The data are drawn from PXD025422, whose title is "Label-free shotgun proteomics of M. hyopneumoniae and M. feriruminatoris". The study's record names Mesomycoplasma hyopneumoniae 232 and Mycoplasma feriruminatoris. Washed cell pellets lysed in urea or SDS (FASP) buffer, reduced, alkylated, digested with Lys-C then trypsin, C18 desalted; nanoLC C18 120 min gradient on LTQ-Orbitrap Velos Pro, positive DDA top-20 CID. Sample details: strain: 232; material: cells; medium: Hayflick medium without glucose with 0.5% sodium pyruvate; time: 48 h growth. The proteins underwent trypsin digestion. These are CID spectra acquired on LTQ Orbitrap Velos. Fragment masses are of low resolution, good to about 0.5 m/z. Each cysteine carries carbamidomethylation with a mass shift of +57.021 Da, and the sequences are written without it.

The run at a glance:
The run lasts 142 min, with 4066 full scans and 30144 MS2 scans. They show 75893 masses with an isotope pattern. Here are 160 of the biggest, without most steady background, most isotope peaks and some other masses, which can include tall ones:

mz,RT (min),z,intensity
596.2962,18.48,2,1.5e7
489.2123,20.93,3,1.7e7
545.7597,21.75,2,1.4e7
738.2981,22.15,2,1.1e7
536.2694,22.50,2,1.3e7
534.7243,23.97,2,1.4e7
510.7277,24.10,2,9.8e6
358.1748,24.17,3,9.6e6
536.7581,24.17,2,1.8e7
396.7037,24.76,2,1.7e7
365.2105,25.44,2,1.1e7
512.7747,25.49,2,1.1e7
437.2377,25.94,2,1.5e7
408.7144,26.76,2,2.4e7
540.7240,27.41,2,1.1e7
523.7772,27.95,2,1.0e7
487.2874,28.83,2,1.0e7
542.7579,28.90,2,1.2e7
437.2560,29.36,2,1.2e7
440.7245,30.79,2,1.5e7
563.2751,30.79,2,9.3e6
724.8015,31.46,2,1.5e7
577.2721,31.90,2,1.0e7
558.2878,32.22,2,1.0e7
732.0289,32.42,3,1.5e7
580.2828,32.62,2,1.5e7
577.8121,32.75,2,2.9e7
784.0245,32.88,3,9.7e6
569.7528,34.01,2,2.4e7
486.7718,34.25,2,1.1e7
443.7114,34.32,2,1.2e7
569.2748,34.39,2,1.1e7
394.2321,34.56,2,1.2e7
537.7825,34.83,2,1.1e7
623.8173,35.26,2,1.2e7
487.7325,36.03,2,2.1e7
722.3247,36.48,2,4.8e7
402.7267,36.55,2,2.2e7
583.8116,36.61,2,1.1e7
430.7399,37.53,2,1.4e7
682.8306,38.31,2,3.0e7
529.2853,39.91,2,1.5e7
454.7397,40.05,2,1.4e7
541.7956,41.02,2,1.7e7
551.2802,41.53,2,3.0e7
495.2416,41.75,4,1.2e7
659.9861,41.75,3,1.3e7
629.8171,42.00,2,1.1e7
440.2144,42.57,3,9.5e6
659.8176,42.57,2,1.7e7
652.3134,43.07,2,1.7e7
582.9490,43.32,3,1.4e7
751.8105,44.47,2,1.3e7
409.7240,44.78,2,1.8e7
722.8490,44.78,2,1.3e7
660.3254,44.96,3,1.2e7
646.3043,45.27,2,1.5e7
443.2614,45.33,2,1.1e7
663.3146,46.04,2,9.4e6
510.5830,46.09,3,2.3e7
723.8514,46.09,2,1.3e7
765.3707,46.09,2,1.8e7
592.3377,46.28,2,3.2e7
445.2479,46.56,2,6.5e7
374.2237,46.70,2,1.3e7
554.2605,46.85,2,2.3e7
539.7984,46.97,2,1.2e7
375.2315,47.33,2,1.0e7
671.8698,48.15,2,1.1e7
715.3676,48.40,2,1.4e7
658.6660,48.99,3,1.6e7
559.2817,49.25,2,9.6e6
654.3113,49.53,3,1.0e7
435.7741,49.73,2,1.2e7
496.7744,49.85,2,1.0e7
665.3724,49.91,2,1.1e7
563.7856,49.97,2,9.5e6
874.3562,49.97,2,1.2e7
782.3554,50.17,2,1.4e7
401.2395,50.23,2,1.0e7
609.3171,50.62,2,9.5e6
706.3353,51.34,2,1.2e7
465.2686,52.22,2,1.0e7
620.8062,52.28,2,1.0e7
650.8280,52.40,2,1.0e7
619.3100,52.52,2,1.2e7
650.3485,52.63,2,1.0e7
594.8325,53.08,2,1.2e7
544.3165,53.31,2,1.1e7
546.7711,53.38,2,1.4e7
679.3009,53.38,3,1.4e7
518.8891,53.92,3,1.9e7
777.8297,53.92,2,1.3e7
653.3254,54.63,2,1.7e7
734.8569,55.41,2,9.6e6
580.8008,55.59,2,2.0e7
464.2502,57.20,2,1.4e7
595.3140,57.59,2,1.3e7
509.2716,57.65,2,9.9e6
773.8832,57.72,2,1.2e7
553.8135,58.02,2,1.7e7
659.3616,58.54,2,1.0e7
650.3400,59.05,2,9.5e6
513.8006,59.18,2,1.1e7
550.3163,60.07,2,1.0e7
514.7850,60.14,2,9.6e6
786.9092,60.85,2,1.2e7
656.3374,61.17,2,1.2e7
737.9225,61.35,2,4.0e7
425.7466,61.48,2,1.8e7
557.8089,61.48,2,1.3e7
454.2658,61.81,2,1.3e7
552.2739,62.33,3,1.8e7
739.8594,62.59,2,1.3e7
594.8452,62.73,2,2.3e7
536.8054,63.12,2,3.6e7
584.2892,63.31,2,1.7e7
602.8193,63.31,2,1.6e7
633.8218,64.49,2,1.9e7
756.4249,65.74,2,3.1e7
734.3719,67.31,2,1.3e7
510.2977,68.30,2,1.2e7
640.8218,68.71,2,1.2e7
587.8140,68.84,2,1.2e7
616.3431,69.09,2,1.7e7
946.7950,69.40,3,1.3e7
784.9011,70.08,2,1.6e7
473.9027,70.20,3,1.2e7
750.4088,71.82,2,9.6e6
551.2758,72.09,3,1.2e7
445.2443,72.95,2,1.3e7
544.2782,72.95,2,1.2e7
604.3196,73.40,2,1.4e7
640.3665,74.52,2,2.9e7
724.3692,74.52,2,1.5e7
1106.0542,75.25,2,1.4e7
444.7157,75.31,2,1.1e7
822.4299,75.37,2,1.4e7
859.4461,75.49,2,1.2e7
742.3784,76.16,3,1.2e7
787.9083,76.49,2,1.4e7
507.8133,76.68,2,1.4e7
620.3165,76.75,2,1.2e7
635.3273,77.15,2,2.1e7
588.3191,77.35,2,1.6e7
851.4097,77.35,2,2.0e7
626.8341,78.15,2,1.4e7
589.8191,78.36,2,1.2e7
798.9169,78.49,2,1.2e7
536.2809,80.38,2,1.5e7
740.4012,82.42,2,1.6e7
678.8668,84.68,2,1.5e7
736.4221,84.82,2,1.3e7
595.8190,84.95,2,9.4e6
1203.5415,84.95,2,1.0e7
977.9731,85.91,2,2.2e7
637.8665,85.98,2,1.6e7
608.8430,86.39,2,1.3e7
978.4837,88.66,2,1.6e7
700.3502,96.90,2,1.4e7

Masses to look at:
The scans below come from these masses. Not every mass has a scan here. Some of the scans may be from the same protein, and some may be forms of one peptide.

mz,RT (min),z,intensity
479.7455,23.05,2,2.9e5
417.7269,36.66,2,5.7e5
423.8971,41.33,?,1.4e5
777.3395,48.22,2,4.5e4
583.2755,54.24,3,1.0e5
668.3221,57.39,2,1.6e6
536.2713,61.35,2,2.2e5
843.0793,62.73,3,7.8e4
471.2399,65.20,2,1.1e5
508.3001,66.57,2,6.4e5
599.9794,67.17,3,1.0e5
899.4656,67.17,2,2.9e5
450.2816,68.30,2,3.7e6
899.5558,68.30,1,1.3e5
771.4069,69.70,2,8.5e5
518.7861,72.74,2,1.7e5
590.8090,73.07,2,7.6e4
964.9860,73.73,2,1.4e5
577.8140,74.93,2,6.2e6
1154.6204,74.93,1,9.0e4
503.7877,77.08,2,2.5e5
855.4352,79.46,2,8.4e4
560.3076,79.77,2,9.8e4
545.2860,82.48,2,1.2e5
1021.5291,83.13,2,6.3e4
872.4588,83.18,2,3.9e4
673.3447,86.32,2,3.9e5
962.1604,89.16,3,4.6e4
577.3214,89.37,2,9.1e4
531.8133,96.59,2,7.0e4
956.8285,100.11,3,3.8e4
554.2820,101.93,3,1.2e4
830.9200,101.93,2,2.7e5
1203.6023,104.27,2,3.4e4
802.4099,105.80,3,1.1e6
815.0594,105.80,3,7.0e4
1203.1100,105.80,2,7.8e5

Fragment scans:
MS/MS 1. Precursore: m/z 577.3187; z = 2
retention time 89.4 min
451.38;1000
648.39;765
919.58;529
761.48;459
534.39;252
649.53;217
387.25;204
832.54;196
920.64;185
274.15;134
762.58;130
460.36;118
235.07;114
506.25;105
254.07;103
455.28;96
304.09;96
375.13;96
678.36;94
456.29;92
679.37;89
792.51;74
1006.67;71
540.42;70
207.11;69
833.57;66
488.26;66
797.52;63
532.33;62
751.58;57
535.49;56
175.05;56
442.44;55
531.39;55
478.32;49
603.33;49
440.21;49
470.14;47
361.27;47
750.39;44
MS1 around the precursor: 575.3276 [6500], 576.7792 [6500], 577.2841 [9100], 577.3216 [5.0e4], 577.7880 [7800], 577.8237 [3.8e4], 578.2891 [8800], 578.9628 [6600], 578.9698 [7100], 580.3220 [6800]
Potential peptides:
- FSSALNFLVR	0.90
From: Ascorbate-specific PTS system EIIC component (sgaT, Q600R6, Mesomycoplasma hyopneumoniae)
Annotated peaks: y1 (175.05), a2 (207.11), b2 (235.07), y2 (274.15), b3-H2O (304.09), b4-H2O (375.13), y3 (387.25), y8-H2O^2 (451.38), y8^2 (460.36), a5 (478.32), b5-H2O (488.26), b5 (506.25), y4 (534.39), y4+i (535.49), b6-NH3 (603.33), y5 (648.39), y5+i (649.53), b7-NH3 (750.39), y6 (761.48), y6+i (762.58), y7 (832.54), y7+i (833.57), y8 (919.58), y8+i (920.64), y9 (1006.67)

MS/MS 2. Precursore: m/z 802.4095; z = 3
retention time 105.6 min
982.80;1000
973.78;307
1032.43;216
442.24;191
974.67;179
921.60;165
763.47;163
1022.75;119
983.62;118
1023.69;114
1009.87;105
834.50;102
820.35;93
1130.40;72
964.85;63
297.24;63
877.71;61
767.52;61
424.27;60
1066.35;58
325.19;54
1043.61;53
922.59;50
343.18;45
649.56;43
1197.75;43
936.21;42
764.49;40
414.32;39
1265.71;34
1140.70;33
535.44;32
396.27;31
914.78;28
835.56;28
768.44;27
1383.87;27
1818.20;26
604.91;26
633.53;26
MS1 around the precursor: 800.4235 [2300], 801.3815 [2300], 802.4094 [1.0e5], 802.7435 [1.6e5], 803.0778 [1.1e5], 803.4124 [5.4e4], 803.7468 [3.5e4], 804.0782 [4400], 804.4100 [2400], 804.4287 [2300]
Potential peptides:
- EGGVVPLDPYLGWTSANNFLQK	0.99
From: Ascorbate-specific PTS system EIIC component (sgaT, Q600R6, Mesomycoplasma hyopneumoniae)
Annotated peaks: b4 (343.18), a5 (414.32), b5-H2O (424.27), b5 (442.24), y4 (535.44), y10^2 (604.91), y11^2 (633.53), y5 (649.56), y6 (763.47), y6+i (764.49), b8 (767.52), b8+i (768.44), y14^2 (820.35), y7 (834.50), y7+i (835.56), y15^2 (877.71), y8 (921.60), y8+i (922.59), b18^2 (936.21), y17-H2O^2 (973.78), y17^2 (982.80), b19^2 (1009.87), y9 (1022.75), y18^2 (1032.43), b20^2 (1066.35), b11 (1140.70), b12 (1197.75), y11 (1265.71), b13 (1383.87)

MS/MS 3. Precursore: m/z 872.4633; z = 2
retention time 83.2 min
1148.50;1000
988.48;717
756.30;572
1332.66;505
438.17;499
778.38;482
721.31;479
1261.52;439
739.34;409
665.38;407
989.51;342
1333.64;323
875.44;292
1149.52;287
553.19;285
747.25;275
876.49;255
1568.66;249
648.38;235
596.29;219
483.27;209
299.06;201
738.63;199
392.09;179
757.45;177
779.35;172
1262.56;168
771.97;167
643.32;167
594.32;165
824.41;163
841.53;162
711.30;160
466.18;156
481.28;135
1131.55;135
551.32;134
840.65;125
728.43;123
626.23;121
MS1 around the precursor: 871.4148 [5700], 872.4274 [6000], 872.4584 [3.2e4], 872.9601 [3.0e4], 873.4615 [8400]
Potential peptides:
- INAIALCIPGPADYQK	0.90
From: Glucose kinase (glcK, Q600E0, Mesomycoplasma hyopneumoniae)
Annotated peaks: b3 (299.06), y3 (438.17), b5-NH3 (466.18), b5 (483.27), y4 (553.19), b6 (596.29), y6 (721.31), a7 (728.43), b7-NH3 (739.34), b7 (756.30), b7+i (757.45), y7 (778.38), y7+i (779.35), y8 (875.44), y9 (988.48), y9+i (989.51), y10-NH3 (1131.55), y10 (1148.50), y10+i (1149.52), y11 (1261.52), y11+i (1262.56), y12 (1332.66), y12+i (1333.64)

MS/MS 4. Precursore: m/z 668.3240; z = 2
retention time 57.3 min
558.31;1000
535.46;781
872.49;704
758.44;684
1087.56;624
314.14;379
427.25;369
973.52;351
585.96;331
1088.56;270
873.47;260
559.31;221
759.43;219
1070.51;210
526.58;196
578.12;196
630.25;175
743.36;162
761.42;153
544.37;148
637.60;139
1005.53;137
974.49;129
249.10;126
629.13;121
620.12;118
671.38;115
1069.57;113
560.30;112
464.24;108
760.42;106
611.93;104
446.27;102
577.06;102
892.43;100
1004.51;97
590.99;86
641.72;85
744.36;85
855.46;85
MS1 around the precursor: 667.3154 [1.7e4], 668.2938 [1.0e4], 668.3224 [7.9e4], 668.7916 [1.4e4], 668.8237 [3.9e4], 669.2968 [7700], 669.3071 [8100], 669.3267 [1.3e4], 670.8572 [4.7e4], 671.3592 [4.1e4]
Potential peptides:
- FTNTNSIMITGH	0.99
From: Ascorbate-specific PTS system EIIC component (sgaT, Q600R6, Mesomycoplasma hyopneumoniae)
Annotated peaks: b2 (249.10), y3 (314.14), y4 (427.25), b4-H2O (446.27), b4 (464.24), y10-H2O^2 (535.46), y10^2 (544.37), y5 (558.31), y5+i (559.31), y11-H2O^2 (585.96), y6 (671.38), y7 (758.44), y7+i (759.43), b7-NH3 (761.42), y8-NH3 (855.46), y8 (872.49), y8+i (873.47), b8-NH3 (892.43), y9 (973.52), y9+i (974.49), b9-H2O (1004.51), b9-NH3 (1005.53), y10-H2O (1069.57), y10-NH3 (1070.51), y10 (1087.56), y10+i (1088.56)

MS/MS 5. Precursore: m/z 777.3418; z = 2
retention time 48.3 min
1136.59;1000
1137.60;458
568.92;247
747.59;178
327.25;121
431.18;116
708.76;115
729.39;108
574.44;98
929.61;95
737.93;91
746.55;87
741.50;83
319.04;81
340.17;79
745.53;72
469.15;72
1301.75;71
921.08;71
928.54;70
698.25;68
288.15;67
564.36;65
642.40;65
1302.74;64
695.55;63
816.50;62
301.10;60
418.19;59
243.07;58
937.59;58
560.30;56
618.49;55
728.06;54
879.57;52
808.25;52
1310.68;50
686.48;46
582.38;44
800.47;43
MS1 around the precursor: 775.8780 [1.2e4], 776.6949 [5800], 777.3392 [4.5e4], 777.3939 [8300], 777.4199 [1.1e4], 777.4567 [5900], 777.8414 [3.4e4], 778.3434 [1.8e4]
Potential peptides:
- ASCVPCADQSSFPK	0.99
Annotated peaks: b3-H2O (301.10), b3 (319.04), b4 (418.19), y10^2 (568.92), y11^2 (618.49), b7 (746.55), y7 (808.25), y8 (879.57), y10 (1136.59), y10+i (1137.60), b12 (1310.68)

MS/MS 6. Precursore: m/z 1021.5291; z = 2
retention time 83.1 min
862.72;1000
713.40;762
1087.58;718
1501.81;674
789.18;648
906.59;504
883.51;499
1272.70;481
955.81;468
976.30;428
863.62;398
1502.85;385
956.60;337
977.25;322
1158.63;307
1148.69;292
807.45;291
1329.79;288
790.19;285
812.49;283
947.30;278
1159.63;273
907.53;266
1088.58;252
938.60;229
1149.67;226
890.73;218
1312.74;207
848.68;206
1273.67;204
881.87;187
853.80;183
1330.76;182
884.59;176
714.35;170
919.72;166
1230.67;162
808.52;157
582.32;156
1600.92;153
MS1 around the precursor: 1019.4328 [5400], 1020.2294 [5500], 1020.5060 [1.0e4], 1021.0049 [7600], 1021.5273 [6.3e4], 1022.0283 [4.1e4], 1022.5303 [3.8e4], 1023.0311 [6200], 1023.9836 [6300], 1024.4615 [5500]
Potential peptides:
- ITNLVTQNAGFAVGHQQML	0.99
From: Ascorbate-specific PTS system EIIC component (sgaT, Q600R6, Mesomycoplasma hyopneumoniae)
Annotated peaks: y6 (713.40), y6+i (714.35), y7 (812.49), y16-H2O^2 (848.68), y8 (883.51), b8 (884.59), b17^2 (890.73), b9-NH3 (938.60), y10 (1087.58), y10+i (1088.58), y11 (1158.63), b12 (1230.67), y12 (1272.70), y12+i (1273.67), b13-NH3 (1312.74), b13 (1329.79), b13+i (1330.76), y14 (1501.81), y14+i (1502.85), y15 (1600.92)

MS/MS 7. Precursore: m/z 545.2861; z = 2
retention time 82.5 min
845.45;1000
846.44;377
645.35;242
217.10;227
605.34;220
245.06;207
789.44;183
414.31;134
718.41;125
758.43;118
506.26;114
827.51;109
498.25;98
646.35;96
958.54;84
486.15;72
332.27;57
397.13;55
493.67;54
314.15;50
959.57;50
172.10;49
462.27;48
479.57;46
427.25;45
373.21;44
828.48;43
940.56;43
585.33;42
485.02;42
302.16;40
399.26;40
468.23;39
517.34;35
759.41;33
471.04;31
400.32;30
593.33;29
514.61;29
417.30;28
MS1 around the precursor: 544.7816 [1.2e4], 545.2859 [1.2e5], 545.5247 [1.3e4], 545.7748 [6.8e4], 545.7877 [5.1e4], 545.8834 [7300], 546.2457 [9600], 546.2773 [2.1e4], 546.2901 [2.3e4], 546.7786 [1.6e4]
Potential peptides:
- MLSLFTSYK	0.99
From: Ascorbate-specific PTS system EIIC component (sgaT, Q600R6, Mesomycoplasma hyopneumoniae)
Annotated peaks: a2 (217.10), b2 (245.06), b3-H2O (314.15), b3 (332.27), y3 (397.13), y7-H2O^2 (414.31), a4 (417.30), b4-H2O (427.25), y4 (498.25), y5 (645.35), y5+i (646.35), y6 (758.43), y6+i (759.41), y7-H2O (827.51), y7 (845.45), y7+i (846.44), y8-H2O (940.56), y8 (958.54), y8+i (959.57)

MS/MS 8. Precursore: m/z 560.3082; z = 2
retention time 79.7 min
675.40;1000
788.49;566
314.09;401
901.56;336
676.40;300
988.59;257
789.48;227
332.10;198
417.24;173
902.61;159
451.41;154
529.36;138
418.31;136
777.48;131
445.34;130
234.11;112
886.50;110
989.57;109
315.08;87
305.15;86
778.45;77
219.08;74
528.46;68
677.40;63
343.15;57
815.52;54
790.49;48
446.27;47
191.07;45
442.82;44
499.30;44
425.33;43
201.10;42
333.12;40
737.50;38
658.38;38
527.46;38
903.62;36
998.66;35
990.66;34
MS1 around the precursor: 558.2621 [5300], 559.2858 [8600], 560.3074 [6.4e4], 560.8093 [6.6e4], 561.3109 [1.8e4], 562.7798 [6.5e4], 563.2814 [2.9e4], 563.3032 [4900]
Potential peptides:
- MSLIEQLASK	0.99
From: Ribosome maturation factor RimP N-terminal domain-containing protein (mhp604, Q5ZZV3, Mesomycoplasma hyopneumoniae)
Annotated peaks: a2 (191.07), b2-H2O (201.10), b2 (219.08), y2 (234.11), y3 (305.15), b3-H2O (314.09), b3 (332.10), a4 (417.24), y4 (418.31), b4 (445.34), b4+i (446.27), y8^2 (451.41), y5-H2O (528.46), y5-NH3 (529.36), y6-NH3 (658.38), y6 (675.40), y6+i (676.40), y7 (788.49), y7+i (789.48), b7 (815.52), b8 (886.50), y8 (901.56), y8+i (902.61), y9 (988.59), y9+i (989.57)

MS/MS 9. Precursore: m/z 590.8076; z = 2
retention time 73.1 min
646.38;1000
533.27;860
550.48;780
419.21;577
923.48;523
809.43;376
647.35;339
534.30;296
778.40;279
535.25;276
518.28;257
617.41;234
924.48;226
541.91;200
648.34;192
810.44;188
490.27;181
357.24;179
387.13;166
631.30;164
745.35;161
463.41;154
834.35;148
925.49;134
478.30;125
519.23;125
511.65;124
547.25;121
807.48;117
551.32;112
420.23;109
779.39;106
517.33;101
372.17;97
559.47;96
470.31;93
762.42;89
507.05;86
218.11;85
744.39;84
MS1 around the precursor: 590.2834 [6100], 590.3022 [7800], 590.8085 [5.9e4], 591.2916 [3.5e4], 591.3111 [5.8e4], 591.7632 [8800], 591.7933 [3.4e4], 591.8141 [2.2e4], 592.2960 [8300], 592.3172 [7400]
Potential peptides:
- TGVNYINPFR	0.99
From: Bromo domain-containing protein (mhp069, Q601Y2, Mesomycoplasma hyopneumoniae)
Annotated peaks: b4 (372.17), y3 (419.21), y3+i (420.23), b5-H2O (517.33), b5-NH3 (518.28), y4 (533.27), y4+i (534.30), b6-NH3 (631.30), y5 (646.38), y5+i (647.35), b7-H2O (744.39), b7-NH3 (745.35), b7 (762.42), y6 (809.43), y6+i (810.44), y7 (923.48), y7+i (924.48)

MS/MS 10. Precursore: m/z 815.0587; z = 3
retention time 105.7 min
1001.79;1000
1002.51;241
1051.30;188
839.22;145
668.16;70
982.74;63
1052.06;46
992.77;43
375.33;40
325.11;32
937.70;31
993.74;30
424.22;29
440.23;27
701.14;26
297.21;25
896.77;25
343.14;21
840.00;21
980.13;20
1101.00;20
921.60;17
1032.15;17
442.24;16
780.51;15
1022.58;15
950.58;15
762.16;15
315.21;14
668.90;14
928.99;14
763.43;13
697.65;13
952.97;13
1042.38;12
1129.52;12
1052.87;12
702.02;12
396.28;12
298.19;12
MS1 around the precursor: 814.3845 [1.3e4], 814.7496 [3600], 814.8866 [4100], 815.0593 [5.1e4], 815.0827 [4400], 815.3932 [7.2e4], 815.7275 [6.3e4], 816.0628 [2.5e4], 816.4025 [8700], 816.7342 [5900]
Potential peptides:
- EGGVVPLDPYLGWTSANNFLQK + a calcium ion in place of two protons (+37.947 Da) (site open)	0.40
From: Ascorbate-specific PTS system EIIC component (sgaT, Q600R6, Mesomycoplasma hyopneumoniae), if the peptide is right
Annotated peaks: b4 (343.14), b5-H2O (424.22), y15^2 (896.77), y17^2 (1001.79), y18^2 (1051.30), y19^2 (1101.00)

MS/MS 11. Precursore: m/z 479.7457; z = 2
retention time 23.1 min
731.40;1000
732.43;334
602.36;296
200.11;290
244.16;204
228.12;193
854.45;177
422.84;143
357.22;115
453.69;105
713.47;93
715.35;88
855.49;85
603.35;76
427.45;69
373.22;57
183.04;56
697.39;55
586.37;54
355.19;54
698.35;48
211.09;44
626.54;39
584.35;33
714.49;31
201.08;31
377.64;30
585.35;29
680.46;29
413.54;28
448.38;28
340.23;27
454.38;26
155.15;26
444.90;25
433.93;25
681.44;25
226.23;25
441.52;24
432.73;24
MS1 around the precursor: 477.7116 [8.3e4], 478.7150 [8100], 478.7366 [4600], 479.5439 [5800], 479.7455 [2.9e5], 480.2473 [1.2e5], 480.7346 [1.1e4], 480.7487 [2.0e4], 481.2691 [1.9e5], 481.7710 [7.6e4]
Potential peptides:
- NLEQTEPK	0.99
From: Glucose kinase (glcK, Q600E0, Mesomycoplasma hyopneumoniae)
Annotated peaks: a2 (200.11), b2-NH3 (211.09), y2-H2O (226.23), b2 (228.12), y2 (244.16), b3-NH3 (340.23), y3-H2O (355.19), b3 (357.22), y3 (373.22), y7^2 (422.84), y5-H2O (584.35), b5 (586.37), y5 (602.36), y5+i (603.35), b6-H2O (697.39), y6-H2O (713.47), y6-H2O+i (714.49), b6 (715.35), y6 (731.40), y6+i (732.43)

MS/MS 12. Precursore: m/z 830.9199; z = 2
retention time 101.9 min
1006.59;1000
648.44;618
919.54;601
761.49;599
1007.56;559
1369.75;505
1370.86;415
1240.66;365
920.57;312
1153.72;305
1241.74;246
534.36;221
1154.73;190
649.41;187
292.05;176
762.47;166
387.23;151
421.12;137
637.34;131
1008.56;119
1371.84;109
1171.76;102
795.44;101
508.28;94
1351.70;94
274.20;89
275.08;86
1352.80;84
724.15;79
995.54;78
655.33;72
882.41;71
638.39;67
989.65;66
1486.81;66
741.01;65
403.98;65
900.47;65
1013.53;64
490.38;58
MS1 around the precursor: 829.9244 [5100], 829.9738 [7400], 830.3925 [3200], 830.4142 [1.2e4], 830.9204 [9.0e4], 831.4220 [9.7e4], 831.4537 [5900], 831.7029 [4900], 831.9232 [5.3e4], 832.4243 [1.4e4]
Compared with scan 1, this peptide measures about 507.20 Da heavier. The peaks in common include that scan's y2, y3, y4, y5, y6, y8 and y9. Moved by the same mass: scan 1's b5 to 1013.53 (b9 here).
Potential peptides:
- YQESFSSALNFLVR	0.99
From: Ascorbate-specific PTS system EIIC component (sgaT, Q600R6, Mesomycoplasma hyopneumoniae)
Annotated peaks: y2 (274.20), b2 (292.05), y3 (387.23), b3 (421.12), b4-H2O (490.38), b4 (508.28), y4 (534.36), b5-H2O (637.34), y5 (648.44), y5+i (649.41), b5 (655.33), y6 (761.49), y6+i (762.47), b8-H2O (882.41), b8 (900.47), y8 (919.54), y8+i (920.57), y9-NH3 (989.65), b9-H2O (995.54), y9 (1006.59), y9+i (1007.56), b9 (1013.53), y10 (1153.72), y10+i (1154.73), y11 (1240.66), y11+i (1241.74), y12-H2O (1351.70), y12-H2O+i (1352.80), y12 (1369.75), y12+i (1370.86), b13 (1486.81)

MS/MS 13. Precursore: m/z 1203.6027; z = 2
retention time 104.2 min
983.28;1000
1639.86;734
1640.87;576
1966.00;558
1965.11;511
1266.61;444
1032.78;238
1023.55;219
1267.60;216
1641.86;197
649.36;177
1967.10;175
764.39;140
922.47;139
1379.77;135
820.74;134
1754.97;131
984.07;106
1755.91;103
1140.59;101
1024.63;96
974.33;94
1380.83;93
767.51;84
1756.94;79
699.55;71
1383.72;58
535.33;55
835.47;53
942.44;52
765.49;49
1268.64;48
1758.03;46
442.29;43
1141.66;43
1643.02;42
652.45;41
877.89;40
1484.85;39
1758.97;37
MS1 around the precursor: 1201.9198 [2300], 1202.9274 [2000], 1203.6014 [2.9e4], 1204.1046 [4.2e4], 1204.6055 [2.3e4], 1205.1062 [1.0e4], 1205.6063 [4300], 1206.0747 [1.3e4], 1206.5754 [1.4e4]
Compared with scan 2, the neutral mass is about 0.98 Da heavier. Recurring here: that scan's b11, b13, y4, y5, y14^2, y15^2, y17^2 and y18^2.
Potential peptides:
- EGGVVPLDPYLGWTSAN(+0.98)NFLQK	0.80
- EGGVVPLDPYLGWTSANN(+0.98)FLQK	0.15
From: Ascorbate-specific PTS system EIIC component (sgaT, Q600R6, Mesomycoplasma hyopneumoniae)
Annotated peaks (first sequence): b5 (442.29), y4 (535.33), y5 (649.36), b7 (652.45), y6 (764.39), y6+i (765.49), b8 (767.51), y14^2 (820.74), y7 (835.47), y15^2 (877.89), y8 (922.47), y17^2 (983.28), y9 (1023.55), y9+i (1024.63), y18^2 (1032.78), b11 (1140.59), b11+i (1141.66), y11 (1266.61), y11+i (1267.60), y12 (1379.77), y12+i (1380.83), b13 (1383.72), b14 (1484.85), y14 (1639.86), y14+i (1640.87), y15 (1754.97), y15+i (1755.91), y17 (1965.11), y17+i (1966.00)

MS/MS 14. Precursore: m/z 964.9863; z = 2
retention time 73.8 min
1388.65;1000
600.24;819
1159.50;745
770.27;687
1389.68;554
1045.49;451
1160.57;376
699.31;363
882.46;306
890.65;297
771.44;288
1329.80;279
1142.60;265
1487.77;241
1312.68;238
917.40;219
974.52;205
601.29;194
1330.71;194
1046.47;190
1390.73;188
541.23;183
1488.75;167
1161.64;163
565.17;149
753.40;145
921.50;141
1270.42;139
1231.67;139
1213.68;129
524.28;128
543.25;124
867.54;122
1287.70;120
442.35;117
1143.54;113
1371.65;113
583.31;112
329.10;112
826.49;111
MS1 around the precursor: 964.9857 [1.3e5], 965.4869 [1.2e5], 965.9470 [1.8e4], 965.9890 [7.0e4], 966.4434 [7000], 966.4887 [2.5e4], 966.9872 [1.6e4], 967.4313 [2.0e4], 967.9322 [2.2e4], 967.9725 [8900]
Compared with scan 6, the neutral mass is about 113.09 Da lighter. The peaks in common include scan 6's b13 and b17^2. Shifted by that mass: that scan's y6 to 600.24 (y5 here), y7 to 699.31 (y6 here), y8 to 770.27 (y7 here), y10 to 974.52 (y9 here), y11 to 1045.49 (y10 here).
Potential peptides:
- ITNLVTQNAGFAVGHQQM	0.99
From: Ascorbate-specific PTS system EIIC component (sgaT, Q600R6, Mesomycoplasma hyopneumoniae)
Annotated peaks: b3 (329.10), b4 (442.35), b5-NH3 (524.28), b5 (541.23), y4 (543.25), y5-NH3 (583.31), y5 (600.24), y5+i (601.29), y6 (699.31), b7-NH3 or y7-NH3 (753.40), y7 (770.27), y7+i (771.44), b16^2 (826.49), b8-NH3 (867.54), b17^2 (890.65), y8 (917.40), y9 (974.52), y10 (1045.49), y10+i (1046.47), b11-NH3 (1142.60), b11-NH3+i (1143.54), y11 (1159.50), y11+i (1160.57), b12-NH3 (1213.68), y12 (1287.70), b13-NH3 (1312.68), b13 (1329.80), b13+i (1330.71), y13-NH3 (1371.65), y13 (1388.65), y13+i (1389.68), y14 (1487.77), y14+i (1488.75)

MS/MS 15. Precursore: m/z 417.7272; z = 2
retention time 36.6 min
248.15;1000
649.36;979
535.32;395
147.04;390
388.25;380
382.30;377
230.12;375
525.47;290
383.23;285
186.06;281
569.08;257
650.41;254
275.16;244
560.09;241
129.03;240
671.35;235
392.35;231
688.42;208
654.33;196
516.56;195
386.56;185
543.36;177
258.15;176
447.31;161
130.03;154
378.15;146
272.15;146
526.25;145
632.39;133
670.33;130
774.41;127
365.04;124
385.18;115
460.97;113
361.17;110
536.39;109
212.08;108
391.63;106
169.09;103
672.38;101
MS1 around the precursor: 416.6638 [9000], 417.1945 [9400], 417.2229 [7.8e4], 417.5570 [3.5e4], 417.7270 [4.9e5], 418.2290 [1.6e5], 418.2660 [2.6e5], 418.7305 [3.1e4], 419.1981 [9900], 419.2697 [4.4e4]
Potential peptides:
- ANNFLQK	0.99
From: Ascorbate-specific PTS system EIIC component (sgaT, Q600R6, Mesomycoplasma hyopneumoniae)
Annotated peaks: y1 (147.04), b2-NH3 (169.09), b2 (186.06), y2-NH3 (258.15), a3 (272.15), y2 (275.16), y6^2 (382.30), y3 (388.25), b4 (447.31), y4 (535.32), y4+i (536.39), y5 (649.36), y5+i (650.41), b6-H2O (670.33), b6-NH3 (671.35), b6-NH3+i (672.38), b6 (688.42)

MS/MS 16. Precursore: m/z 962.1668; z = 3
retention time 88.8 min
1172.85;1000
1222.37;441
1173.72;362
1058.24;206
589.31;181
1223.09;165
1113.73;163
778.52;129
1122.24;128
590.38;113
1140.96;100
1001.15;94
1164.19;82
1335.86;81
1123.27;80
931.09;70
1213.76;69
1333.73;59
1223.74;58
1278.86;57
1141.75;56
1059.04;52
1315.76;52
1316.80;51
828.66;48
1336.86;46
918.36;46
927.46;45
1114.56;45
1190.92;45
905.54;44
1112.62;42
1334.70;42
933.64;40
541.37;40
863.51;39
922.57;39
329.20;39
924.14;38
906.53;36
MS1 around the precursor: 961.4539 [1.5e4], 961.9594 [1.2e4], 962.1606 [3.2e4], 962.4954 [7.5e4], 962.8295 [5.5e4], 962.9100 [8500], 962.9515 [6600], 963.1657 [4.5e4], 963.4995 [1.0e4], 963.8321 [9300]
Potential peptides:
- ITNLVTQNAGFAVGHQQM(+15.99)LSLFTSYK	0.90
From: Ascorbate-specific PTS system EIIC component (sgaT, Q600R6, Mesomycoplasma hyopneumoniae)
Annotated peaks: b3 (329.20), b5 (541.37), y13^2 (778.52), y15^2 (863.51), y18^2 (1001.15), y19^2 (1058.24), y20^2 (1122.24), y21^2 (1172.85), y22^2 (1222.37), y23^2 (1278.86), y24^2 (1335.86)

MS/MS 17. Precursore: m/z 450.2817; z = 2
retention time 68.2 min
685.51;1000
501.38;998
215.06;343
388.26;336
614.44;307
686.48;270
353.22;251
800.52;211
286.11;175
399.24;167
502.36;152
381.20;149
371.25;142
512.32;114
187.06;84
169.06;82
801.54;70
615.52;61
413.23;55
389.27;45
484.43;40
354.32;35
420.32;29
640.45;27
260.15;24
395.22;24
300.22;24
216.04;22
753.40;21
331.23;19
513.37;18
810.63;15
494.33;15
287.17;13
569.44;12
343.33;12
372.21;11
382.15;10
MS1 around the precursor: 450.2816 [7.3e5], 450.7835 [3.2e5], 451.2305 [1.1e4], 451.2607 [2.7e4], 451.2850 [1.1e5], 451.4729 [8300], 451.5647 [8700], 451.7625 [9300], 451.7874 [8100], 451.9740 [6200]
Potential peptides:
- VDAILGALK	0.99
From: Ascorbate-specific PTS system EIIC component (sgaT, Q600R6, Mesomycoplasma hyopneumoniae)
Annotated peaks: a2 (187.06), b2 (215.06), y2 (260.15), b3 (286.11), y3 (331.23), y4-NH3 or a4 (371.25), b4-H2O (381.20), b4-H2O+i (382.15), y4 (388.26), y4+i (389.27), b4 (399.24), b5-H2O (494.33), y5 (501.38), y5+i (502.36), b5 (512.32), b5+i (513.37), b6 (569.44), y6 (614.44), y6+i (615.52), b7 (640.45), y7 (685.51), y7+i (686.48), b8 (753.40), y8 (800.52), y8+i (801.54)

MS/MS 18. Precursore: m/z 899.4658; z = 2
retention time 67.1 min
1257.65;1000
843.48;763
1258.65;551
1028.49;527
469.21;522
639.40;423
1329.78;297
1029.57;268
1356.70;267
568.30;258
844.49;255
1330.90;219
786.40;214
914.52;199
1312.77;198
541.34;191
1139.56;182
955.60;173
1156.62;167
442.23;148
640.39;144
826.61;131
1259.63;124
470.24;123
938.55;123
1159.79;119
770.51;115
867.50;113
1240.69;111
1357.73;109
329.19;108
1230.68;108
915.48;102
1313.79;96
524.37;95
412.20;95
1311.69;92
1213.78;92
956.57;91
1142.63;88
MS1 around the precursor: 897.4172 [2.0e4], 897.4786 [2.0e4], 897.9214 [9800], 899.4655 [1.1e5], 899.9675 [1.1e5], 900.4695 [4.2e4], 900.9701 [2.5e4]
Compared with scan 14, the neutral mass is about 131.04 Da lighter. Shared peaks include that scan's b3, b4, b5, b13 and b16^2. Moved by the same mass: scan 14's y4 to 412.20 (y3 here), y5 to 469.21 (y4 here), y6 to 568.30 (y5 here), y7 to 639.40 (y6 here), y8 to 786.40 (y7 here).
Potential peptides:
- ITNLVTQNAGFAVGHQQ	0.99
From: Ascorbate-specific PTS system EIIC component (sgaT, Q600R6, Mesomycoplasma hyopneumoniae)
Annotated peaks: b3 (329.19), y3 (412.20), b4 (442.23), y4 (469.21), y4+i (470.24), b5-NH3 (524.37), b5 (541.34), y5 (568.30), y6 (639.40), y6+i (640.39), b7 (770.51), y7 (786.40), b16^2 (826.61), y8 (843.48), y8+i (844.49), b8-NH3 (867.50), y9 (914.52), y9+i (915.48), b9-NH3 (938.55), b9 (955.60), b9+i (956.57), y10 (1028.49), y10+i (1029.57), y11-NH3 (1139.56), b11-NH3 (1142.63), y11 (1156.62), b11 (1159.79), b12 (1230.68), y12-NH3 (1240.69), y12 (1257.65), y12+i (1258.65), b13-H2O (1311.69), b13-NH3 (1312.77), b13-NH3+i (1313.79), b13 (1329.78), b13+i (1330.90), y13 (1356.70), y13+i (1357.73)

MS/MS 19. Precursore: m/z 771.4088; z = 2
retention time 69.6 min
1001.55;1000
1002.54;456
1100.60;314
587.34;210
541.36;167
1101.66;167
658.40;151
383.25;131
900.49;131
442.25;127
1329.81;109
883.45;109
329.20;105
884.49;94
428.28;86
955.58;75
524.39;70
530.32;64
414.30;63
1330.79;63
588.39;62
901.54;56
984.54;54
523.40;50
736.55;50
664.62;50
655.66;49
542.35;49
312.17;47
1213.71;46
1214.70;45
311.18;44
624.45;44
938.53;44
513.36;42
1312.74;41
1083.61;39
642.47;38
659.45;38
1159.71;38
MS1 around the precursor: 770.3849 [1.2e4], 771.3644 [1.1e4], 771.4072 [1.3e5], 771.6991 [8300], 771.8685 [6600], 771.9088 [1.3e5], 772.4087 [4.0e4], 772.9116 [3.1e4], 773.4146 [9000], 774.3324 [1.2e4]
Relative to scan 18, the neutral mass is about 256.11 Da lighter. Recurring here: scan 18's b3, b4, b5, b9, b11 and b13. Shifted by that mass: that scan's y6 to 383.25 (y4 here), y7 to 530.32 (y5 here), y8 to 587.34 (y6 here), y9 to 658.40 (y7 here), y11 to 900.49 (y9 here).
Potential peptides:
- ITNLVTQNAGFAVGH	0.99
From: Ascorbate-specific PTS system EIIC component (sgaT, Q600R6, Mesomycoplasma hyopneumoniae)
Annotated peaks: b3-H2O (311.18), b3 (329.20), y4 (383.25), a4 (414.30), b4 (442.25), a5 (513.36), b5-H2O (523.40), b5-NH3 (524.39), y5 (530.32), b5 (541.36), b5+i (542.35), y6 (587.34), y6+i (588.39), b6-H2O (624.45), b6 (642.47), y7 (658.40), y7+i (659.45), y13^2 (664.62), y9-NH3 (883.45), y9 (900.49), y9+i (901.54), b9-NH3 (938.53), b9 (955.58), y10 (1001.55), y10+i (1002.54), y11-NH3 (1083.61), y11 (1100.60), y11+i (1101.66), b11 (1159.71), b13-NH3 (1312.74), b13 (1329.81), b13+i (1330.79)

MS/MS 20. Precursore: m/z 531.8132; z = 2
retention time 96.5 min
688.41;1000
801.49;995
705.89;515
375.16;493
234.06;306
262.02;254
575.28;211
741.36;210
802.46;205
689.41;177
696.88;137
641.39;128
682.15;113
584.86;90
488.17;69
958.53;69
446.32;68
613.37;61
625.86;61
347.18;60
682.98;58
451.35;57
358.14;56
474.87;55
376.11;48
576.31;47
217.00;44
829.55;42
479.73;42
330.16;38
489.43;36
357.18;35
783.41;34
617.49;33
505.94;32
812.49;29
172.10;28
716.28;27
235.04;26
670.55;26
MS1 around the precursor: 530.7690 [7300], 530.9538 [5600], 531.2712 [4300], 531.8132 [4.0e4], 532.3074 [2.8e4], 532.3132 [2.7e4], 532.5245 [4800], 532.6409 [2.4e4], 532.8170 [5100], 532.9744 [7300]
Potential peptides:
- NFILEVLSK	0.99
From: Ribosome maturation factor RimP N-terminal domain-containing protein (mhp604, Q5ZZV3, Mesomycoplasma hyopneumoniae)
Annotated peaks: y2-NH3 (217.00), y2 or a2 (234.06), b2 (262.02), y3-NH3 (330.16), b3-H2O (357.18), b3-NH3 (358.14), b3 (375.16), b3+i (376.11), y4 (446.32), y8^2 (474.87), b4 (488.17), y5 (575.28), y5+i (576.31), y6 (688.41), y6+i (689.41), b6 (716.28), y7-H2O (783.41), y7 (801.49), y7+i (802.46), b7-NH3 (812.49), b7 (829.55)

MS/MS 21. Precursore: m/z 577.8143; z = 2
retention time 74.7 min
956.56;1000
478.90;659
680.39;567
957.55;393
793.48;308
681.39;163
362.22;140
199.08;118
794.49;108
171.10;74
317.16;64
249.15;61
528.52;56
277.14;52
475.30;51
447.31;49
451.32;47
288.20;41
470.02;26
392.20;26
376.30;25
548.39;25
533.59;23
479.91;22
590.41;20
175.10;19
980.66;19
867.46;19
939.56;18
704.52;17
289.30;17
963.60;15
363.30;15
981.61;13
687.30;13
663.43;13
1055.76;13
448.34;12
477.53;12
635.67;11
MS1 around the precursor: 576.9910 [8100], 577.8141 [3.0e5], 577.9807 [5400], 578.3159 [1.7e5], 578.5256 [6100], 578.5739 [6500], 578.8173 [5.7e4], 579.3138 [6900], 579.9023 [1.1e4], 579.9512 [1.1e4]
Potential peptides:
- VVYLDNYLR	0.99
From: Ascorbate-specific PTS system EIIC component (sgaT, Q600R6, Mesomycoplasma hyopneumoniae)
Annotated peaks: a2 (171.10), b2 (199.08), y2 (288.20), b3 (362.22), b3+i (363.30), a4 (447.31), y3 (451.32), b4 (475.30), y7^2 (478.90), y8^2 (528.52), y4-NH3 (548.39), b5 (590.41), y5 (680.39), y5+i (681.39), y6 (793.48), y6+i (794.49), b7 (867.46), y7 (956.56), y7+i (957.55)

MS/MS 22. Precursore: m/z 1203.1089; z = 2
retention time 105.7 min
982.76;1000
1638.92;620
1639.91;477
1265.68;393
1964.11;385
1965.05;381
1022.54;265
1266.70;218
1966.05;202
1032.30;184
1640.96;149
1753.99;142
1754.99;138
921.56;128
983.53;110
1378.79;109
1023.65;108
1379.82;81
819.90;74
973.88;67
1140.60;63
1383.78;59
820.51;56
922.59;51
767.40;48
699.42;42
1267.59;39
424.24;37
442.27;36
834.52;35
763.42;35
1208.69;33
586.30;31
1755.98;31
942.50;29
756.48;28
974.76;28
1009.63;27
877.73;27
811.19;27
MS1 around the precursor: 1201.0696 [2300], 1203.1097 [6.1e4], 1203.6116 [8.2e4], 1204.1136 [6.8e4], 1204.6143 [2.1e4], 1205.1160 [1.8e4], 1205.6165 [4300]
Same neutral mass as scan 2, in a different charge state and at about the same time. Recurring here: scan 2's y7, y8, y9, y11, y14^2, y15^2, y17^2 and y18^2.
Potential peptides:
- EGGVVPLDPYLGWTSANNFLQK	0.99
From: Ascorbate-specific PTS system EIIC component (sgaT, Q600R6, Mesomycoplasma hyopneumoniae)
Annotated peaks: b5-H2O (424.24), b5 (442.27), y6 (763.42), b8 (767.40), y14-H2O^2 (811.19), y14^2 (819.90), y7 (834.52), y15^2 (877.73), y8 (921.56), y8+i (922.59), y17^2 (982.76), b10-H2O (1009.63), y9 (1022.54), y9+i (1023.65), y18^2 (1032.30), b11 (1140.60), y10 (1208.69), y11 (1265.68), y11+i (1266.70), y12 (1378.79), y12+i (1379.82), b13 (1383.78), y14 (1638.92), y14+i (1639.91), y15 (1753.99), y15+i (1754.99), y17 (1964.11), y17+i (1965.05)

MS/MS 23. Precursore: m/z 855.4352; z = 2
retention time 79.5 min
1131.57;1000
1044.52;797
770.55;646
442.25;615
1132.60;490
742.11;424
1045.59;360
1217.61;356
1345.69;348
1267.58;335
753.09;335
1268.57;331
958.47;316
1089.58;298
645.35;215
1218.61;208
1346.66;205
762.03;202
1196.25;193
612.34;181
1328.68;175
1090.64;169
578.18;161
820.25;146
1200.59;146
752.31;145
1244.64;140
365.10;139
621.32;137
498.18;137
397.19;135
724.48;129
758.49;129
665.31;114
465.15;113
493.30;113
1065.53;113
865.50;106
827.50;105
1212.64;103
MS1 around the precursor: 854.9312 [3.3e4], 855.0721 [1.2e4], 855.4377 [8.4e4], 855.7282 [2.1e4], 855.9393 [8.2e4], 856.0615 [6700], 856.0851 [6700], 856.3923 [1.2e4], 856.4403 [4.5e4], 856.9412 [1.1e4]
Relative to scan 7, the neutral mass is about 620.30 Da heavier. The peaks in common include scan 7's y3, y4, y5, y6 and y8. Shifted by that mass: scan 7's b2 to 865.50 (b8 here).
Potential peptides:
- AVGHQQMLSLFTSYK	0.99
From: Ascorbate-specific PTS system EIIC component (sgaT, Q600R6, Mesomycoplasma hyopneumoniae)
Annotated peaks: b4 (365.10), y3 (397.19), b5 (493.30), y4 (498.18), b6 (621.32), y5 (645.35), y12^2 (742.11), b7 (752.31), y6 (758.49), y13^2 (770.55), y14^2 (820.25), y7-H2O (827.50), b8 (865.50), y8 (958.47), b10 (1065.53), y9 (1089.58), y9+i (1090.64), y10-NH3 (1200.59), b11 (1212.64), y10 (1217.61), y10+i (1218.61), y11-NH3 (1328.68), y11 (1345.69), y11+i (1346.66)

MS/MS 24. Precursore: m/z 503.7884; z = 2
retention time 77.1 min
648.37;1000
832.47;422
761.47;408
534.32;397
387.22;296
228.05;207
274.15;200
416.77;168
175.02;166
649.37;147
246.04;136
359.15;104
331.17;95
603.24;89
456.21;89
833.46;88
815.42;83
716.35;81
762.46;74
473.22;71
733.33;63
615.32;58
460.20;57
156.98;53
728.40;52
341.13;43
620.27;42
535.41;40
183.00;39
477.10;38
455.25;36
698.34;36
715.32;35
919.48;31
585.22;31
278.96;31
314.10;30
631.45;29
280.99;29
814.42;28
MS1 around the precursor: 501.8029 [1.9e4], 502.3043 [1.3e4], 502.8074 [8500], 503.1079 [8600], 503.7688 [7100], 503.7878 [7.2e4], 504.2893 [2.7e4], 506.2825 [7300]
Relative to scan 1, this peptide measures about 147.06 Da lighter. The peaks in common include that scan's y2, y3, y4, y5, y6, y7, y8 and y8^2. Shifted by that mass: that scan's b5 to 359.15 (b4 here).
Potential peptides:
- SSALNFLVR	0.99
From: Ascorbate-specific PTS system EIIC component (sgaT, Q600R6, Mesomycoplasma hyopneumoniae)
Annotated peaks: b2-H2O (156.98), b2 or y1 (175.02), b3-H2O (228.05), b3 (246.04), y2 (274.15), a4 (331.17), b4-H2O (341.13), b4 (359.15), y3 (387.22), y7^2 (416.77), b5-H2O (455.25), b5-NH3 (456.21), y8^2 (460.20), b5 (473.22), y4 (534.32), y4+i (535.41), b6-NH3 (603.24), b6 (620.27), y5 (648.37), y5+i (649.37), b7-H2O (715.32), b7-NH3 (716.35), b7 (733.33), y6 (761.47), y6+i (762.46), b8-NH3 or y7-NH3 (815.42), y7 (832.47), y7+i (833.46), y8 (919.48)

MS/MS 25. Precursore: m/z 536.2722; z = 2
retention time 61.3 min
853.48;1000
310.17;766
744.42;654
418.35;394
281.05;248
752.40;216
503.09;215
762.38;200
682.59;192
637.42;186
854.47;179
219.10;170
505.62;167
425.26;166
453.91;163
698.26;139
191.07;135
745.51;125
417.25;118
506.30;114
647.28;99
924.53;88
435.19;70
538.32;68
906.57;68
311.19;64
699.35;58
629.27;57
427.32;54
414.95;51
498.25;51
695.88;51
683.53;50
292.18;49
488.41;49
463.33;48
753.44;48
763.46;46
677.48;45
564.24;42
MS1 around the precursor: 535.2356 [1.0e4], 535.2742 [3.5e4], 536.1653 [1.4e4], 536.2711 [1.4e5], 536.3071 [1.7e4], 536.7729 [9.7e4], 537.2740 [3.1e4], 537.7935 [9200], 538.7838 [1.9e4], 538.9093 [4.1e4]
Potential peptides:
- FATDVIDYK	0.99
From: Glucose kinase (glcK, Q600E0, Mesomycoplasma hyopneumoniae)
Annotated peaks: a2 (191.07), b2 (219.10), y2 (310.17), b4-H2O (417.25), y7-H2O^2 (418.35), y3 (425.26), y7^2 (427.32), b4 (435.19), y8-H2O^2 (453.91), a5 (506.30), y4 (538.32), b6-H2O (629.27), y5 (637.42), b6 (647.28), b7-H2O (744.42), b7-H2O+i (745.51), y6 (752.40), y6+i (753.44), b7 (762.38), b7+i (763.46), y7 (853.48), y7+i (854.47), y8-H2O (906.57), y8 (924.53)

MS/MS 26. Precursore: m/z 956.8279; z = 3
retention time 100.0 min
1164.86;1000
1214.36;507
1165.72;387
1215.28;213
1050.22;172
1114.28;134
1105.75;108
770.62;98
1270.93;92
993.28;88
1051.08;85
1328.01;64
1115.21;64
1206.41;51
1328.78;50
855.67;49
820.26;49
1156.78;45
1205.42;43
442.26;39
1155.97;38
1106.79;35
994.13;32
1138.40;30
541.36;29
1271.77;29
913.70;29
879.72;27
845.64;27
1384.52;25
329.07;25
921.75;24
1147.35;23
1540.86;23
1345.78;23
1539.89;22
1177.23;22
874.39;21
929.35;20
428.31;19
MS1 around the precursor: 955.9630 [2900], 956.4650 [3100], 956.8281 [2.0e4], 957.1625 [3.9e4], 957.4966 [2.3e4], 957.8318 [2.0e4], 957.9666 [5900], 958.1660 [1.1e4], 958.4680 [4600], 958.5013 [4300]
Compared with scan 16, this peptide measures about 16.02 Da lighter. The peaks in common include scan 16's b3 and b5. Shifted by that mass, divided by the ion's charge: scan 16's y15^2 to 855.67, y18^2 to 993.28, y19^2 to 1050.22, y20^2 to 1114.28, y21^2 to 1164.86.
Potential peptides:
- ITNLVTQNAGFAVGHQQMLSLFTSYK	0.99
From: Ascorbate-specific PTS system EIIC component (sgaT, Q600R6, Mesomycoplasma hyopneumoniae)
Annotated peaks: b3 (329.07), b4 (442.26), b5 (541.36), y13^2 or b7 (770.62), y14^2 (820.26), y7 (845.64), y15^2 (855.67), y18^2 (993.28), y19^2 (1050.22), y20^2 (1114.28), y21^2 (1164.86), b22-H2O^2 (1177.23), y22^2 (1214.36), y23^2 (1270.93), y24^2 (1328.01), y11 (1345.78), y13 (1539.89), y13+i (1540.86)

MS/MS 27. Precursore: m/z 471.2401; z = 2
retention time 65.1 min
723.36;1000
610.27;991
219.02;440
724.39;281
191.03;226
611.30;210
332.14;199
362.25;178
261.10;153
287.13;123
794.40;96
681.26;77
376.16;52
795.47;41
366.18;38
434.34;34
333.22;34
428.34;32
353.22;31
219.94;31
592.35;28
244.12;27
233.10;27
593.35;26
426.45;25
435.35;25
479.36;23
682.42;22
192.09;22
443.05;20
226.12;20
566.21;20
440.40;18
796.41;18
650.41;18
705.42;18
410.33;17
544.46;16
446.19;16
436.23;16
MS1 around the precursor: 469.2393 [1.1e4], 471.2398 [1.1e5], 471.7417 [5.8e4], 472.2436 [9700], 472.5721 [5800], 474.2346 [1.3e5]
Potential peptides:
- FAIFSDNK	0.99
From: Glucose kinase (glcK, Q600E0, Mesomycoplasma hyopneumoniae)
Annotated peaks: a2 (191.03), b2 (219.02), y2-NH3 (244.12), y2 (261.10), b3 (332.14), y6^2 (362.25), y3 (376.16), b4 (479.36), y5-H2O (592.35), y5 (610.27), y5+i (611.30), b6 (681.26), b6+i (682.42), y6 (723.36), y6+i (724.39), y7 (794.40)

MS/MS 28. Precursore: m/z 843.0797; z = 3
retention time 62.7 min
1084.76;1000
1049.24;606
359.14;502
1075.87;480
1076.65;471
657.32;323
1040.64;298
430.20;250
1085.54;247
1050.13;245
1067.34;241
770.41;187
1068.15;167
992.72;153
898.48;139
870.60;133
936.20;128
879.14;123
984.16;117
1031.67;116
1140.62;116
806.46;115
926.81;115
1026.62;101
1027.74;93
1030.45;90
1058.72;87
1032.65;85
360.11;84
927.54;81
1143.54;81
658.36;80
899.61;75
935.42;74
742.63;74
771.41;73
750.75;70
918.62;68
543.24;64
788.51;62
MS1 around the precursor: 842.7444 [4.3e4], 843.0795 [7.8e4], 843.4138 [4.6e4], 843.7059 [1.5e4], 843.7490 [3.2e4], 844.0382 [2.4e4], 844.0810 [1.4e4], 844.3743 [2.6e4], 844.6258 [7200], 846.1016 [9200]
Potential peptides:
- IHQTNFSSDLNENQQINLAPDK as its M+1 isotope	0.98
From: Bromo domain-containing protein (mhp069, Q601Y2, Mesomycoplasma hyopneumoniae)
Annotated peaks: y3 (359.14), y3+i (360.11), y4 (430.20), y5 (543.24), y6 (657.32), y6+i (658.36), b13^2 (750.75), y7 (770.41), y7+i (771.41), b15^2 (879.14), y8 (898.48), y8+i (899.61), b16^2 (935.42), b17^2 (992.72), y9 (1026.62), b9 (1030.45), b18^2 (1049.24), b19^2 (1084.76), y10 (1140.62), b10 (1143.54)

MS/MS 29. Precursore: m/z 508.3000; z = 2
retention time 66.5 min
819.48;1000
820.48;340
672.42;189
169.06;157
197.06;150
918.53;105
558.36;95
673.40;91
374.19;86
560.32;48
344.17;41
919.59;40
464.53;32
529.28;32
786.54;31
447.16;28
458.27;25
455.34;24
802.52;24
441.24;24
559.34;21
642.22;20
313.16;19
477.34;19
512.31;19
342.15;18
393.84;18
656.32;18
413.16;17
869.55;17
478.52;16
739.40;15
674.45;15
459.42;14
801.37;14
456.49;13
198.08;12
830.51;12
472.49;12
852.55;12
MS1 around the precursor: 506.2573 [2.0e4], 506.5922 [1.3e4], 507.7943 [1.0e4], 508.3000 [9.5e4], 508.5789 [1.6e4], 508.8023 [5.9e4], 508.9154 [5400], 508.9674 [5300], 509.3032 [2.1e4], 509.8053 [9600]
Potential peptides:
- PVFNAIGGIK	0.99
From: Ascorbate-specific PTS system EIIC component (sgaT, Q600R6, Mesomycoplasma hyopneumoniae)
Annotated peaks: a2 (169.06), b2 (197.06), b3 (344.17), y4 (374.19), b4-NH3 (441.24), b4 (458.27), b5 (529.28), y6 (558.36), y6+i (559.34), b6 (642.22), y7 (672.42), y7+i (673.40), y8-NH3 (802.52), y8 (819.48), y8+i (820.48), y9 (918.53), y9+i (919.59)

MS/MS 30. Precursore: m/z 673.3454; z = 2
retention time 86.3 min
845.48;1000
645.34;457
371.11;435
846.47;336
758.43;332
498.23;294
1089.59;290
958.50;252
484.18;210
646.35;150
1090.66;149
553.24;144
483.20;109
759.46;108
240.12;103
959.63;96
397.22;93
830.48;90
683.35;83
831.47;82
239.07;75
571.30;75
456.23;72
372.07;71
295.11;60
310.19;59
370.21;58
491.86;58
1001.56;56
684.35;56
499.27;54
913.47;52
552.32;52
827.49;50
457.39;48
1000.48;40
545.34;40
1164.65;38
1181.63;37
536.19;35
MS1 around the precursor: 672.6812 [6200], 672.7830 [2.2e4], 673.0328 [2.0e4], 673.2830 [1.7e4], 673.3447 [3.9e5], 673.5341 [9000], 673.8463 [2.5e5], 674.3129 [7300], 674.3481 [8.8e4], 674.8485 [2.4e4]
Relative to scan 7, the neutral mass is about 256.12 Da heavier. Shared peaks include that scan's y3, y4, y5, y6, y7 and y8.
Potential peptides:
- QQMLSLFTSYK	0.99
From: Ascorbate-specific PTS system EIIC component (sgaT, Q600R6, Mesomycoplasma hyopneumoniae)
Annotated peaks: b2-H2O (239.07), b2-NH3 (240.12), y2 (310.19), b3-H2O (370.21), b3-NH3 (371.11), b3-NH3+i (372.07), y3 (397.22), b4-H2O (483.20), b4-NH3 (484.18), y4 (498.23), y4+i (499.27), y9^2 (545.34), b5-NH3 (571.30), y5 (645.34), y5+i (646.35), b6-H2O (683.35), y6 (758.43), y6+i (759.46), y7-H2O (827.49), b7-H2O (830.48), y7 (845.48), y7+i (846.47), y8 (958.50), y8+i (959.63), y9 (1089.59), y9+i (1090.66), b10-H2O (1181.63)

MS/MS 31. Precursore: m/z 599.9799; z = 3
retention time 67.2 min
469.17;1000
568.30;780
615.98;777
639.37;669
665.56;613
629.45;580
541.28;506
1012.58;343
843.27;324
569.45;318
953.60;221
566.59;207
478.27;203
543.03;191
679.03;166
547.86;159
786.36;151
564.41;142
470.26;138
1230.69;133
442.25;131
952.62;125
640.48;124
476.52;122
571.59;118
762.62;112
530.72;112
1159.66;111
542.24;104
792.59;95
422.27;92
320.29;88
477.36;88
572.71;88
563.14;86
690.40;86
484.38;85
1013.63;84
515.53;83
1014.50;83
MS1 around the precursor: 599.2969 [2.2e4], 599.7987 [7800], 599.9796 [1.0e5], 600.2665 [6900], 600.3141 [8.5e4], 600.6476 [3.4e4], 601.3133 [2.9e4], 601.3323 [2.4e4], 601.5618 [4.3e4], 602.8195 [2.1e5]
Same neutral mass as scan 18, at another charge and at about the same time. Recurring here: scan 18's b4, b5, b11, b12, y4, y5, y6 and y7.
Potential peptides:
- ITNLVTQNAGFAVGHQQ	0.99
From: Ascorbate-specific PTS system EIIC component (sgaT, Q600R6, Mesomycoplasma hyopneumoniae)
Annotated peaks: y6^2 (320.29), y8^2 (422.27), b4 (442.25), y4 (469.17), y4+i (470.26), b9^2 (478.27), b5 (541.28), b5+i (542.24), y5 (568.30), y5+i (569.45), b12^2 (615.98), y12^2 (629.45), y6 (639.37), y6+i (640.48), b13^2 (665.56), y13^2 (679.03), b15^2 (762.62), y7 (786.36), y15^2 (792.59), y16^2 or y8 (843.27), b10 (1012.58), b10+i (1013.63), b11 (1159.66), b12 (1230.69)

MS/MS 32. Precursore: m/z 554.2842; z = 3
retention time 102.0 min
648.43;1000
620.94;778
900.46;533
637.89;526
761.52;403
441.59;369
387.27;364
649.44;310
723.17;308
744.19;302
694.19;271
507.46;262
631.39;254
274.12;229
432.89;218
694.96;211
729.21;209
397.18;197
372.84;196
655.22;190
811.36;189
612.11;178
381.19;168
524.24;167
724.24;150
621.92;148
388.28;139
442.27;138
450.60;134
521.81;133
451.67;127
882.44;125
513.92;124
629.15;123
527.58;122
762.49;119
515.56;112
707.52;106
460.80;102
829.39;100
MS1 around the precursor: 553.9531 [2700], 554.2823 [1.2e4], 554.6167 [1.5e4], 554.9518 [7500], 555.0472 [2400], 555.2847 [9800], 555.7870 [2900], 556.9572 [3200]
Same neutral mass as scan 12, in a different charge state and at about the same time. The peaks in common include that scan's b5, b8, y3, y5 and y6.
Potential peptides:
- YQESFSSALNFLVR	0.99
From: Ascorbate-specific PTS system EIIC component (sgaT, Q600R6, Mesomycoplasma hyopneumoniae)
Annotated peaks: y2 or b2-H2O (274.12), y3 (387.27), b9^2 (507.46), y11^2 (620.94), y5-NH3 (631.39), b11^2 (637.89), y5 (648.43), y5+i (649.44), b5 (655.22), b13^2 (744.19), y6 (761.52), y6+i (762.49), b7-H2O (811.36), b7 (829.39), b8 (900.46)

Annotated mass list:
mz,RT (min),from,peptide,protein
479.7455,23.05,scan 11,NLEQTEPK,glcK
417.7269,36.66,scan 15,ANNFLQK,sgaT
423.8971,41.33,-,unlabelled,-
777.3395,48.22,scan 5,ASCVPCADQSSFPK,-
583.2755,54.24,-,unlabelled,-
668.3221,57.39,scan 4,FTNTNSIMITGH,sgaT
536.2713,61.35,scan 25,FATDVIDYK,glcK
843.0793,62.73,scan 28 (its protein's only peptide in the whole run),IHQTNFSSDLNENQQINLAPDK as its M+1 isotope,mhp069 (rests on one peptide)
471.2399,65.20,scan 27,FAIFSDNK,glcK
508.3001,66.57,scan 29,PVFNAIGGIK,sgaT
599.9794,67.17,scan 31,ITNLVTQNAGFAVGHQQ,sgaT
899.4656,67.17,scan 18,ITNLVTQNAGFAVGHQQ,sgaT
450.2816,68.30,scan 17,VDAILGALK,sgaT
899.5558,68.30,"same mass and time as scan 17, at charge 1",VDAILGALK,sgaT
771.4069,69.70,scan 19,ITNLVTQNAGFAVGH,sgaT
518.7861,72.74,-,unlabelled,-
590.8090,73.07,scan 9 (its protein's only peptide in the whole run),TGVNYINPFR,mhp069 (rests on one peptide)
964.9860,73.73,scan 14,ITNLVTQNAGFAVGHQQM,sgaT
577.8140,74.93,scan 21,VVYLDNYLR,sgaT
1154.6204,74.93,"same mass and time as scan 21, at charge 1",VVYLDNYLR,sgaT
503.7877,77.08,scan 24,SSALNFLVR,sgaT
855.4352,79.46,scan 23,AVGHQQMLSLFTSYK,sgaT
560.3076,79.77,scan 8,MSLIEQLASK,mhp604
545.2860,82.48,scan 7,MLSLFTSYK,sgaT
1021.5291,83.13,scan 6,ITNLVTQNAGFAVGHQQML,sgaT
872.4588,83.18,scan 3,INAIALCIPGPADYQK,glcK
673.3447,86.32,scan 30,QQMLSLFTSYK,sgaT
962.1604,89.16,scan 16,ITNLVTQNAGFAVGHQQM(+15.99)LSLFTSYK,sgaT
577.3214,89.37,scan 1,FSSALNFLVR,sgaT
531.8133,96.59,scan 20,NFILEVLSK,mhp604
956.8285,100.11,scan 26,ITNLVTQNAGFAVGHQQMLSLFTSYK,sgaT
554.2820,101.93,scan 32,YQESFSSALNFLVR,sgaT
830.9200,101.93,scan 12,YQESFSSALNFLVR,sgaT
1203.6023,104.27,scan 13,EGGVVPLDPYLGWTSAN(+0.98)NFLQK (site uncertain),sgaT
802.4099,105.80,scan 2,EGGVVPLDPYLGWTSANNFLQK,sgaT
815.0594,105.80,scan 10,EGGVVPLDPYLGWTSANNFLQK + a calcium ion in place of two protons (+37.947 Da) (site open) (only a guess),"sgaT, if the peptide is right"
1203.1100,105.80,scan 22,EGGVVPLDPYLGWTSANNFLQK,sgaT

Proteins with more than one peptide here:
- Scans 1, 2, 4, 6, 7, 12, 13, 14, 15, 16, 17, 18, 19, 21, 22, 23, 24, 26, 29, 30, 31 and 32: 17 peptides of Ascorbate-specific PTS system EIIC component (sgaT, Q600R6, Mesomycoplasma hyopneumoniae). These scans cover residues 35-57, 79-87, 108-139, 171-182 and 241-266 of its 589 residues. Scan 10 may belong here too.
- Scans 3, 11, 25 and 27: 4 peptides of Glucose kinase (glcK, Q600E0, Mesomycoplasma hyopneumoniae). These scans cover residues 18-25, 32-40, 55-70 and 192-199 of its 297 residues.
- Scans 8 and 20: 2 peptides of Ribosome maturation factor RimP N-terminal domain-containing protein (mhp604, Q5ZZV3, Mesomycoplasma hyopneumoniae). These scans cover residues 1-10 and 60-68 of its 75 residues.
- Scans 9 and 28: 2 peptides of Bromo domain-containing protein (mhp069, Q601Y2, Mesomycoplasma hyopneumoniae). These scans cover residues 214-223 and 277-298 of its 869 residues.